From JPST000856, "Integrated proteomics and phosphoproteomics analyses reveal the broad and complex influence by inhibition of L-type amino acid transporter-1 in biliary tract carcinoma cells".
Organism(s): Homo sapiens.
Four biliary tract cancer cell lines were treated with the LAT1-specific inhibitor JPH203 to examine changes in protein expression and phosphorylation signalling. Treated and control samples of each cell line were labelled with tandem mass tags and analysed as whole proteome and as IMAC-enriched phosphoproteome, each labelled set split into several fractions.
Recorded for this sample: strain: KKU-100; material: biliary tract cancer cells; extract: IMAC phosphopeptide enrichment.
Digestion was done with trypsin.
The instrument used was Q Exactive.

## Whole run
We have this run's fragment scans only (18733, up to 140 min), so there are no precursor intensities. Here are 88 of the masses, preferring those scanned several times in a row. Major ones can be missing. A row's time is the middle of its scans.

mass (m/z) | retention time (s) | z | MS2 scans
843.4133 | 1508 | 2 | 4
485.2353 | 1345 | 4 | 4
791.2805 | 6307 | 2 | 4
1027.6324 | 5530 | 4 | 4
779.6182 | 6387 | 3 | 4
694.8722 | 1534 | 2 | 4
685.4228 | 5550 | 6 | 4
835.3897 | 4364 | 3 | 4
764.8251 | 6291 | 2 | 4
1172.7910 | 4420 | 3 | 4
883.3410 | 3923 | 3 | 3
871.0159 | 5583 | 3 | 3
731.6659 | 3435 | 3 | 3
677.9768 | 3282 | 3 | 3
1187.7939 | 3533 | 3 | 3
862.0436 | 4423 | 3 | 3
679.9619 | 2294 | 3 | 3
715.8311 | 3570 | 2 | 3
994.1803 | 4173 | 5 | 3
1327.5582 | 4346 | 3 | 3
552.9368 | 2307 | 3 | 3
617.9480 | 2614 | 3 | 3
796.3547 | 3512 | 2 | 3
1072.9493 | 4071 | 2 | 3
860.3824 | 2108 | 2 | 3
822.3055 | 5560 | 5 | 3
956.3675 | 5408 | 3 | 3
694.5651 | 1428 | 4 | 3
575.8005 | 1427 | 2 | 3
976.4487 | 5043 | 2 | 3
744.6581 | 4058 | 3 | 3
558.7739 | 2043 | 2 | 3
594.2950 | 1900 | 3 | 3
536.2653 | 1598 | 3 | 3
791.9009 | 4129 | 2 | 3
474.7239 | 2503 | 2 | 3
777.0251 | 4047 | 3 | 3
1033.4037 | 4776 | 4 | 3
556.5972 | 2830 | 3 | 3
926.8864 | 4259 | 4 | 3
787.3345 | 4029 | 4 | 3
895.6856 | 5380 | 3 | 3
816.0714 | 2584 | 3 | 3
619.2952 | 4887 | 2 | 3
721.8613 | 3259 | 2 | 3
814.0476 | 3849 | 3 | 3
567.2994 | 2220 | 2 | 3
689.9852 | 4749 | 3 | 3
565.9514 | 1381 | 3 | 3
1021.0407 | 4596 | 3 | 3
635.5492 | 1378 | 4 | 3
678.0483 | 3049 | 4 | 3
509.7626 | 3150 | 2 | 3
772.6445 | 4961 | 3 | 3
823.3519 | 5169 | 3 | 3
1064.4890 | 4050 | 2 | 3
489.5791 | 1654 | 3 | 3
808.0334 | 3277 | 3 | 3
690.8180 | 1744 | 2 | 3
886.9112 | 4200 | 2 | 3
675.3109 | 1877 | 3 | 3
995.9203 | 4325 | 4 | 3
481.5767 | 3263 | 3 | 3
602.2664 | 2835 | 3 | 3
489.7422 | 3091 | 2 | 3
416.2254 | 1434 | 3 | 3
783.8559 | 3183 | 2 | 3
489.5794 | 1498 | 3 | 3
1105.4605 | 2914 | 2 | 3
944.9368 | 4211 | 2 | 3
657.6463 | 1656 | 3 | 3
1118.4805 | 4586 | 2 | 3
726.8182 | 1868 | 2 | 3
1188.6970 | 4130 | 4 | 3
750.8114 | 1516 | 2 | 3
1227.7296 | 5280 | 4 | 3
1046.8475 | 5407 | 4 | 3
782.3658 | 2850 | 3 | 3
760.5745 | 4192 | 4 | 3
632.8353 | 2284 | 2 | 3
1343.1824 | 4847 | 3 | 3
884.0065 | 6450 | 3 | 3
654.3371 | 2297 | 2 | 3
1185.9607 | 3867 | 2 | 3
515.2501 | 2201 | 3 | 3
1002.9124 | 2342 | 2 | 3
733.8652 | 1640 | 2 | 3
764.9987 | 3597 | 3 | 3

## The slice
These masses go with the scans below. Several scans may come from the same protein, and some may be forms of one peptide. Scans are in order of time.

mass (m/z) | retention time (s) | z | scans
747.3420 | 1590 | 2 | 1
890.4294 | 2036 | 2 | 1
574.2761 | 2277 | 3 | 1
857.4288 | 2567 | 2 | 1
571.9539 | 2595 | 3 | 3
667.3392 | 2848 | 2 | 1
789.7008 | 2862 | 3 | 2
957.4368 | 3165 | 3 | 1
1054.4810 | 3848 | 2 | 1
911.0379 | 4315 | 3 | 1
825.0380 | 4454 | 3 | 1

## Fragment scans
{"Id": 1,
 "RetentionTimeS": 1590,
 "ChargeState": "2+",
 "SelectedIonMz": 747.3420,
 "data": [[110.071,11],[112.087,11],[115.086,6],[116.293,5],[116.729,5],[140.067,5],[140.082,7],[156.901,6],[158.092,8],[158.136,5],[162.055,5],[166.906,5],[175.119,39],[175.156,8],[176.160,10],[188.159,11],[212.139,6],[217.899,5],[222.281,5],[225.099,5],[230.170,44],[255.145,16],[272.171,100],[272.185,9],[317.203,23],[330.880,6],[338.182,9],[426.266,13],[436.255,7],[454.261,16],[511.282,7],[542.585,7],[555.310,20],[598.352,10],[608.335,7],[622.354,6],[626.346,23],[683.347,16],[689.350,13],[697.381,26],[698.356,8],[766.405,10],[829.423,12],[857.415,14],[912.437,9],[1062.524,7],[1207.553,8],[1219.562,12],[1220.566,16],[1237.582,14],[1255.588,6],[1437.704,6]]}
Assignment: (tmt)-SHTAAC(cam)PST(ph)PR, 85%; else (tmt)-SHTAAC(cam)PS(ph)TPR, 15%
Fragment annotation for the leading candidate: [(175.119, "y1"), (272.171, "y2"), (317.203, "b1"), (454.261, "b2"), (555.310, "b3"), (626.346, "b4"), (697.381, "b5"), (857.415, "b6"), (158.092, "y1-NH3"), (255.145, "y2-NH3"), (436.255, "b2-H2O"), (608.335, "b4-H2O"), (426.266, "a2"), (598.352, "a4"), (829.423, "a6"), (698.356, "p-H3PO4(2+)"), (110.071, "immonium H"), (112.087, "immonium R-NH3"), (230.170, "cleaved tag")]

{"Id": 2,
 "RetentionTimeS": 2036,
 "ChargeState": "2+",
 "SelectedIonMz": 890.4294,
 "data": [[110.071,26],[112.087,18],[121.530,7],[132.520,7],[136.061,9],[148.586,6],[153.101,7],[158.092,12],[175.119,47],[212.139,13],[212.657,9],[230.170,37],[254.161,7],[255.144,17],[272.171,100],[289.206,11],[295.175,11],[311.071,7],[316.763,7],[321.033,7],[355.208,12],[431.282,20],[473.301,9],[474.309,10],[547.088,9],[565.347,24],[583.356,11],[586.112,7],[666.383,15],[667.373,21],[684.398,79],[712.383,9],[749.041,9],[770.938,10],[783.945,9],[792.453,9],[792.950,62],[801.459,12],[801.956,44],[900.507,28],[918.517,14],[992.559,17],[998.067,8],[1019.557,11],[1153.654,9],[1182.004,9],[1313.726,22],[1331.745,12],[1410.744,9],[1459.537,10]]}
Assignment: (tmt)-SRQT(ph)PTHPLT(ph)PR, 90%; else (tmt)-S(ph)RQTPTHPLT(ph)PR, 5%
Fragment annotation for the leading candidate: [(175.119, "y1"), (272.171, "y2"), (473.301, "b2"), (158.092, "y1-NH3"), (254.161, "y2-H2O"), (255.144, "y2-NH3"), (355.208, "y3-H3PO4"), (565.347, "y5-H3PO4"), (900.507, "y8-H3PO4"), (583.356, "b3-H2O"), (684.398, "b4-H3PO4"), (1019.557, "b7-H3PO4"), (289.206, "a1"), (110.071, "immonium H"), (112.087, "immonium R-NH3"), (230.170, "cleaved tag")]

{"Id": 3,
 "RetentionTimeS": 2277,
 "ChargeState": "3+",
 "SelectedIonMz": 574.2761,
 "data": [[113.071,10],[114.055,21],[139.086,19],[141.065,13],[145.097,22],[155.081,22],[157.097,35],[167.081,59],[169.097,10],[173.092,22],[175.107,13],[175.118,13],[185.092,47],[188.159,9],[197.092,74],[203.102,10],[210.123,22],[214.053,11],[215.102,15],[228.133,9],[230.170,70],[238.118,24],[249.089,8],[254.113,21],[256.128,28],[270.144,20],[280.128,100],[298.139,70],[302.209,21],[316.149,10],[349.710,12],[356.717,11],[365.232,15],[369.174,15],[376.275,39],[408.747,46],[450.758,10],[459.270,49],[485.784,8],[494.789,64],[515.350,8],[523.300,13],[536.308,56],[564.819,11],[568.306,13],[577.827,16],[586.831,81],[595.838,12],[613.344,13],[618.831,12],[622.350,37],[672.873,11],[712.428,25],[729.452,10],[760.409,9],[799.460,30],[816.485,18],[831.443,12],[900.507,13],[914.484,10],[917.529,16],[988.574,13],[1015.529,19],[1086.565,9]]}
Assignment: (ac)-ATTATM(ox)ATSGS(ph)ARK(tmt), 95%
Fragment annotation: [(376.275, "y1"), (302.209, "y3(2+)"), (114.055, "b1"), (215.102, "b2"), (316.149, "b3"), (515.350, "y2-NH3"), (729.452, "y5-H3PO4"), (365.232, "y5-H3PO4(2+)"), (816.485, "y6-H3PO4"), (408.747, "y6-H3PO4(2+)"), (917.529, "y7-H3PO4"), (459.270, "y7-H3PO4(2+)"), (988.574, "y8-H3PO4"), (494.789, "y8-H3PO4(2+)"), (568.306, "y9-H3PO4(2+)"), (618.831, "y10-H3PO4(2+)"), (197.092, "b2-H2O"), (298.139, "b3-H2O"), (369.174, "b4-H2O"), (230.170, "cleaved tag")]

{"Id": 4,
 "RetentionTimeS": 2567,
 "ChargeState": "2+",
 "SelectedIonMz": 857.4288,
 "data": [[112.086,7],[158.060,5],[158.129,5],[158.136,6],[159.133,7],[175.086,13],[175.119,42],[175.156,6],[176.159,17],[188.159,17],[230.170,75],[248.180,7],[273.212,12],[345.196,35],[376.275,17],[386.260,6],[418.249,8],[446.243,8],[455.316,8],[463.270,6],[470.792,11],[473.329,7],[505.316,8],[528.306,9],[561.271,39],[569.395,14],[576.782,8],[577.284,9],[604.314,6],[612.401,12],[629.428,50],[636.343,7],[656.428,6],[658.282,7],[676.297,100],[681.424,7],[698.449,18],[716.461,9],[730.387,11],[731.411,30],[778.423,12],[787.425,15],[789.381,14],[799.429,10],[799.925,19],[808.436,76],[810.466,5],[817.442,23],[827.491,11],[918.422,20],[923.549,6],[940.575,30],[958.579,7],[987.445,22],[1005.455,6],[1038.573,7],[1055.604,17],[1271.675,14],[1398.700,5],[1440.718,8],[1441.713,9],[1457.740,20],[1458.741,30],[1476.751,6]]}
Assignment: (tmt)-DTDDIES(ph)PK(tmt)R, 99%
Fragment annotation: [(175.119, "y1"), (629.428, "y3"), (345.196, "b1"), (446.243, "b2"), (561.271, "b3"), (676.297, "b4"), (789.381, "b5"), (918.422, "b6"), (612.401, "y3-NH3"), (698.449, "y4-H3PO4"), (827.491, "y5-H3PO4"), (940.575, "y6-H3PO4"), (470.792, "y6-H3PO4(2+)"), (1055.604, "y7-H3PO4"), (528.306, "y7-H3PO4(2+)"), (1271.675, "y9-H3PO4"), (636.343, "y9-H3PO4(2+)"), (658.282, "b4-H2O"), (987.445, "b7-H3PO4"), (418.249, "a2"), (808.436, "p-H3PO4(2+)"), (455.316, "internal PK(tmt)"), (112.086, "immonium R-NH3"), (230.170, "cleaved tag")]

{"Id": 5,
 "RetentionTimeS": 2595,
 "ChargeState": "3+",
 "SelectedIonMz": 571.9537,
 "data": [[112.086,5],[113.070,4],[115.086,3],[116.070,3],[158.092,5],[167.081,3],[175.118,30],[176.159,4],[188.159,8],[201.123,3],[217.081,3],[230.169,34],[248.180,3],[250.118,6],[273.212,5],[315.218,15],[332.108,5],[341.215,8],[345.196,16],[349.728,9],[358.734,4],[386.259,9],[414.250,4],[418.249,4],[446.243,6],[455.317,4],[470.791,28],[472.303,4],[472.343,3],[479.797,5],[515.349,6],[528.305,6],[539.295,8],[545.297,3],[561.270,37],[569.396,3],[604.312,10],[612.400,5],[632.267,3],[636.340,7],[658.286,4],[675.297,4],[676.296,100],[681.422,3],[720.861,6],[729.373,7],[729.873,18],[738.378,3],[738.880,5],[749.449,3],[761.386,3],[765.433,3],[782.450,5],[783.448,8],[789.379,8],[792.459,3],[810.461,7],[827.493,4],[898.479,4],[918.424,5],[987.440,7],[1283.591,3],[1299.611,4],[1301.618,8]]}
The same neutral mass as scan 4, at another charge and at about the same time. Recurring here: that scan's b1, b2, b3, b4, b5, b6 and y1.
Assignment: (tmt)-DTDDIES(ph)PK(tmt)R, 99%
Fragment annotation: [(175.118, "y1"), (315.218, "y3(2+)"), (345.196, "b1"), (446.243, "b2"), (561.270, "b3"), (676.296, "b4"), (789.379, "b5"), (918.424, "b6"), (158.092, "y1-NH3"), (515.349, "y2-NH3"), (612.400, "y3-NH3"), (349.728, "y4-H3PO4(2+)"), (827.493, "y5-H3PO4"), (414.250, "y5-H3PO4(2+)"), (470.791, "y6-H3PO4(2+)"), (528.305, "y7-H3PO4(2+)"), (636.340, "y9-H3PO4(2+)"), (658.286, "b4-H2O"), (987.440, "b7-H3PO4"), (418.249, "a2"), (761.386, "a5"), (539.295, "p-H3PO4(3+)"), (217.081, "internal TD"), (332.108, "internal TDD"), (455.317, "internal PK(tmt)"), (112.086, "immonium R-NH3"), (230.169, "cleaved tag")]

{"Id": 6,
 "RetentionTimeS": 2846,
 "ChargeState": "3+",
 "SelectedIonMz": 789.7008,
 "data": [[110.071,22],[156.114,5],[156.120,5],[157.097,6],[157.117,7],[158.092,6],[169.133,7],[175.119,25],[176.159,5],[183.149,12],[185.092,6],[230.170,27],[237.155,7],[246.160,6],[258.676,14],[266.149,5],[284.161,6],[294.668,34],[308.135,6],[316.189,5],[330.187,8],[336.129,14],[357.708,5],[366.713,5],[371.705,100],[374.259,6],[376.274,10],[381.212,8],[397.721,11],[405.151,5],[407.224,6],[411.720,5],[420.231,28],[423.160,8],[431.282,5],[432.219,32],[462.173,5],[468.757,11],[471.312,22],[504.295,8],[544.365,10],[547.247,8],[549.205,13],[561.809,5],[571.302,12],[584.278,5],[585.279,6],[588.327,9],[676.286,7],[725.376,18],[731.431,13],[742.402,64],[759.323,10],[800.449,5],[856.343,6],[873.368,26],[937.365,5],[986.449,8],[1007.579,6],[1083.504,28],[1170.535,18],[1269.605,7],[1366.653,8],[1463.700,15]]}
Assignment: (tmt)-SRDAT(ph)PPVSPINM(ox)EDQER, 99%
Fragment annotation: [(175.119, "y1"), (432.219, "y3"), (547.247, "y4"), (676.286, "y5"), (937.365, "y7"), (237.155, "b2(2+)"), (588.327, "b3"), (294.668, "b3(2+)"), (330.187, "b4(2+)"), (158.092, "y1-NH3"), (759.323, "y6-CH4SO"), (873.368, "y7-CH4SO"), (986.449, "y8-CH4SO"), (1083.504, "y9-CH4SO"), (1170.535, "y10-CH4SO"), (1269.605, "y11-CH4SO"), (1366.653, "y12-CH4SO"), (1463.700, "y13-CH4SO"), (571.302, "b3-NH3"), (742.402, "b5-H3PO4"), (371.705, "b5-H3PO4(2+)"), (420.231, "b6-H3PO4(2+)"), (468.757, "b7-H3PO4(2+)"), (561.809, "b9-H3PO4(2+)"), (157.097, "internal SP-CO"), (185.092, "internal SP"), (266.149, "internal PVS-H2O"), (284.161, "internal PVS"), (381.212, "internal PPVS"), (230.170, "cleaved tag")]

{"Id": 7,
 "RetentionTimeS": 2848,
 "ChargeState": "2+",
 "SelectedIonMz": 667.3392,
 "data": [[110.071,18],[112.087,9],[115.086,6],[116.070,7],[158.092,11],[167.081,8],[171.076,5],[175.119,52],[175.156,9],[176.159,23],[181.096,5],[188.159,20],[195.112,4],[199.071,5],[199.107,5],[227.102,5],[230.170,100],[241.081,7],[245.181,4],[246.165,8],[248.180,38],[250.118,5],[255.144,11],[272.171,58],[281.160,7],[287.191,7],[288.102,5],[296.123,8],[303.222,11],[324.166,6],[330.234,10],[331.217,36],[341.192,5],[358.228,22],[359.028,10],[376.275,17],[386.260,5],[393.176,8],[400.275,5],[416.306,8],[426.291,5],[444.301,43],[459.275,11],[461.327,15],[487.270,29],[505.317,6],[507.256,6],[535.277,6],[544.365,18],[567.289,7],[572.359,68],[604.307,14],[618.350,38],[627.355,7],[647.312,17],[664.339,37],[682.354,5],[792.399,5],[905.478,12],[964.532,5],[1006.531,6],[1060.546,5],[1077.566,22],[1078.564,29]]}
Assignment: (tmt)-TLQPPES(ph)PR, 99%
Fragment annotation: [(175.119, "y1"), (272.171, "y2"), (331.217, "b1"), (444.301, "b2"), (572.359, "b3"), (158.092, "y1-NH3"), (255.144, "y2-NH3"), (341.192, "y3-H3PO4"), (567.289, "y5-H3PO4"), (664.339, "y6-H3PO4"), (792.399, "y7-H3PO4"), (905.478, "y8-H3PO4"), (426.291, "b2-H2O"), (964.532, "b7-H3PO4"), (303.222, "a1"), (416.306, "a2"), (544.365, "a3"), (618.350, "p-H3PO4(2+)"), (195.112, "internal PP"), (199.107, "internal PE-CO"), (227.102, "internal PE"), (112.087, "immonium R-NH3"), (230.170, "cleaved tag")]

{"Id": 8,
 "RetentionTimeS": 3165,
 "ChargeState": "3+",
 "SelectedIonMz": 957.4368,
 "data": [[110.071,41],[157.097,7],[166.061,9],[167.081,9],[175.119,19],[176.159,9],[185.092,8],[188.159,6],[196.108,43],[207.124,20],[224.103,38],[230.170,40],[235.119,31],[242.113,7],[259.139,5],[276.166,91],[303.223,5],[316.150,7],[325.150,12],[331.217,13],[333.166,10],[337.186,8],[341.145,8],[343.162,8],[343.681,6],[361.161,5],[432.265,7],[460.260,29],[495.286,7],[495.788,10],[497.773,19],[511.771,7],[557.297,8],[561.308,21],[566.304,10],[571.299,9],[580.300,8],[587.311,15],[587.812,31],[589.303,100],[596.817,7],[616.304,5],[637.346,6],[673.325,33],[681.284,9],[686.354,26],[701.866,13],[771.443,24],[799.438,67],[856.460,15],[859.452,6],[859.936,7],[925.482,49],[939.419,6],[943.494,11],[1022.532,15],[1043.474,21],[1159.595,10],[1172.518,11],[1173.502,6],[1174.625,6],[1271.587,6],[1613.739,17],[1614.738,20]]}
Assignment: (tmt)-TEEPLGS(ph)PHPSGTVESPGEGPQDTR, 99%
Fragment annotation: [(175.119, "y1"), (276.166, "y2"), (616.304, "y5"), (673.325, "y6"), (1043.474, "y10"), (1172.518, "y11"), (1271.587, "y12"), (1613.739, "y16"), (331.217, "b1"), (460.260, "b2"), (589.303, "b3"), (686.354, "b4"), (799.438, "b5"), (856.460, "b6"), (259.139, "y2-NH3"), (939.419, "y9-NH3"), (925.482, "b7-H3PO4"), (1022.532, "b8-H3PO4"), (1159.595, "b9-H3PO4"), (580.300, "b9-H3PO4(2+)"), (303.223, "a1"), (432.265, "a2"), (561.308, "a3"), (771.443, "a5"), (157.097, "internal PS-CO"), (167.081, "internal PS-H2O"), (185.092, "internal PS"), (207.124, "internal PH-CO"), (224.103, "internal PSG-H2O"), (235.119, "internal PH"), (242.113, "internal PSG"), (316.150, "internal VES"), (341.145, "internal PQD"), (343.162, "internal PSGT"), (110.071, "immonium H"), (230.170, "cleaved tag"), (1614.738, "y16 M+1")]

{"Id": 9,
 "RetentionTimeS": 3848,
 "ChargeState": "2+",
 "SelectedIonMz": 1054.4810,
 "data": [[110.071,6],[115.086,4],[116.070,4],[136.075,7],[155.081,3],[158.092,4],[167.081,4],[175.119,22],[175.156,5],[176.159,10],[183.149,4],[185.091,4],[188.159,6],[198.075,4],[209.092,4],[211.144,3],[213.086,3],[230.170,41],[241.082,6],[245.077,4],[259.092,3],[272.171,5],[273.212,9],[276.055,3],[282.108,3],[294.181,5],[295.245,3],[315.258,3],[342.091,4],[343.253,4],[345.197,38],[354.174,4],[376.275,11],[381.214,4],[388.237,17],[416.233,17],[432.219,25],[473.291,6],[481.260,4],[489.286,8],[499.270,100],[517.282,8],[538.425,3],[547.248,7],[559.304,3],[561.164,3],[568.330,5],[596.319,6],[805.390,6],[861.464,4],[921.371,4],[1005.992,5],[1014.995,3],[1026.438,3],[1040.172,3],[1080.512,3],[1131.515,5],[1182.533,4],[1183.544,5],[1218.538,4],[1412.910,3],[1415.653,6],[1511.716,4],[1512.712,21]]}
Against scan 6, the neutral mass is about 259.13 Da lighter. Shared peaks include that scan's y1, y3 and y4.
Assignment: (tmt)-DAT(ph)PPVSPINMEDQER, 98%
Fragment annotation: [(175.119, "y1"), (432.219, "y3"), (547.248, "y4"), (921.371, "y7"), (1131.515, "y9"), (1218.538, "y10"), (1511.716, "y13"), (345.197, "b1"), (416.233, "b2"), (158.092, "y1-NH3"), (499.270, "b3-H3PO4"), (596.319, "b4-H3PO4"), (1415.653, "b11-NH3"), (388.237, "a2"), (167.081, "internal SP-H2O"), (183.149, "internal PI-CO"), (185.091, "internal SP"), (211.144, "internal PI"), (245.077, "internal ED"), (294.181, "internal PPV"), (381.214, "internal PPVS"), (230.170, "cleaved tag")]

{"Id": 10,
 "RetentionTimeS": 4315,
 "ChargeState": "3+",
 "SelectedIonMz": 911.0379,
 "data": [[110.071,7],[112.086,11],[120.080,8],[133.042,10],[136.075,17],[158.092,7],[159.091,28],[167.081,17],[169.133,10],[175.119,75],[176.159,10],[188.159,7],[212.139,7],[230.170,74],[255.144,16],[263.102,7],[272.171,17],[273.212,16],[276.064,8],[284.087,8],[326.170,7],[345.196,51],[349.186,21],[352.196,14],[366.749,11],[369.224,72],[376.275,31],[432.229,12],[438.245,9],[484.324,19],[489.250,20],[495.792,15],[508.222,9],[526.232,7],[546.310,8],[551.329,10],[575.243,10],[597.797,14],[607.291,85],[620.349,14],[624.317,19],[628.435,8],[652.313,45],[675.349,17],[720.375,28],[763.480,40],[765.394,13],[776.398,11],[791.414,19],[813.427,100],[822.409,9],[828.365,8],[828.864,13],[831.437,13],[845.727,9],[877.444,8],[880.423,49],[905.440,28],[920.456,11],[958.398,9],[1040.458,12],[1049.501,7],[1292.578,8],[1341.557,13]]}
Assignment: (tmt)-DSGYIDC(cam)WDSERSDS(ph)LS(ph)PPR, 85%; else (tmt)-DSGYIDC(cam)WDSERS(ph)DSLS(ph)PPR, 10%
Fragment annotation for the leading candidate: [(175.119, "y1"), (272.171, "y2"), (369.224, "y3"), (345.196, "b1"), (432.229, "b2"), (489.250, "b3"), (652.313, "b4"), (765.394, "b5"), (880.423, "b6"), (1040.458, "b7"), (1341.557, "b9"), (958.398, "b14(2+)"), (158.092, "y1-NH3"), (255.144, "y2-NH3"), (352.196, "y3-NH3"), (438.245, "y4-H3PO4"), (551.329, "y5-H3PO4"), (624.317, "a4"), (112.086, "immonium R-NH3"), (133.042, "immonium C(cam)"), (136.075, "immonium Y"), (159.091, "immonium W"), (230.170, "cleaved tag")]

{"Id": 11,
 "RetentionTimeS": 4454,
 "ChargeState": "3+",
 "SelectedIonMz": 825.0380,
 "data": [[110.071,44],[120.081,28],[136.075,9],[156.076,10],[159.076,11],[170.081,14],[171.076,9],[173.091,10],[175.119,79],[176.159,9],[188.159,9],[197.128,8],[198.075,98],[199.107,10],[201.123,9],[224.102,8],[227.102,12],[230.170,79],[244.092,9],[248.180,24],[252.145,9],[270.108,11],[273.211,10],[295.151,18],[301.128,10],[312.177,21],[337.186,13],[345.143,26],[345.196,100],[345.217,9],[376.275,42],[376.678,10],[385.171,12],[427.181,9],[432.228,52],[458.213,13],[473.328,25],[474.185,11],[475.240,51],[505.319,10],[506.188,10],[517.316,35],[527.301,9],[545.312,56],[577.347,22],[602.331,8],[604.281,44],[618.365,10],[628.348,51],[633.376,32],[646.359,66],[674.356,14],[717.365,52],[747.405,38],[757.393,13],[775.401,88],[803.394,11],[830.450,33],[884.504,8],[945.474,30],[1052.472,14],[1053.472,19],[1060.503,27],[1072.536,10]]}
Assignment: (tmt)-N(deam)S(ph)ITEISDNEDDLLEYHR, 90%
Fragment annotation: [(175.119, "y1"), (312.177, "y2"), (475.240, "y3"), (604.281, "y4"), (717.365, "y5"), (830.450, "y6"), (945.474, "y7"), (1060.503, "y8"), (345.196, "b1"), (295.151, "y2-NH3"), (458.213, "y3-NH3"), (527.301, "b3-H3PO4"), (628.348, "b4-H3PO4"), (757.393, "b5-H3PO4"), (1072.536, "b8-H3PO4"), (110.071, "immonium H"), (136.075, "immonium Y"), (230.170, "cleaved tag")]

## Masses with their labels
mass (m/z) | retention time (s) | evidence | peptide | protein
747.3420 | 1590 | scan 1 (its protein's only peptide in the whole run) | (tmt)-SHTAAC(cam)PST(ph)PR (site uncertain) | RNF19B (rests on one peptide)
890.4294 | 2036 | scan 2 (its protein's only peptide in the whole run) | (tmt)-SRQT(ph)PTHPLT(ph)PR (site uncertain) | ORC1 (rests on one peptide)
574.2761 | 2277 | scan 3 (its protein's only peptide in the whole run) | (ac)-ATTATM(ox)ATSGS(ph)ARK(tmt) | EIF4A3 (rests on one peptide)
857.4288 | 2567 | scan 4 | (tmt)-DTDDIES(ph)PK(tmt)R | LIMCH1
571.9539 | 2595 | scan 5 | (tmt)-DTDDIES(ph)PK(tmt)R | LIMCH1
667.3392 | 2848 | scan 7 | (tmt)-TLQPPES(ph)PR | PHLDB1
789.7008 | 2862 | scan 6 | (tmt)-SRDAT(ph)PPVSPINM(ox)EDQER | JUNB
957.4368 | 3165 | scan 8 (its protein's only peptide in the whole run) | (tmt)-TEEPLGS(ph)PHPSGTVESPGEGPQDTR | ZNF446 (rests on one peptide)
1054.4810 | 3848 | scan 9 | (tmt)-DAT(ph)PPVSPINMEDQER | JUNB
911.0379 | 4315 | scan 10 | (tmt)-DSGYIDC(cam)WDSERSDS(ph)LS(ph)PPR (site uncertain) | LIMCH1
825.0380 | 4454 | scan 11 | (tmt)-N(deam)S(ph)ITEISDNEDDLLEYHR | PHLDB1

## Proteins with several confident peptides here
- Scans 4, 5 and 10: 2 peptides of LIM and calponin homology domains-containing protein 1 (LIMCH1, Q9UPQ0). These scans cover residues 163-172 and 176-195 of its 1083 residues.
- Scans 6 and 9: 2 peptides of Transcription factor JunB (JUNB, P17275). These scans cover residues 251-268 of its 347 residues.
- Scans 7 and 11: 2 peptides of Pleckstrin homology-like domain family B member 1 (PHLDB1, Q86UU1). These scans cover residues 437-445 and 577-594 of its 1377 residues.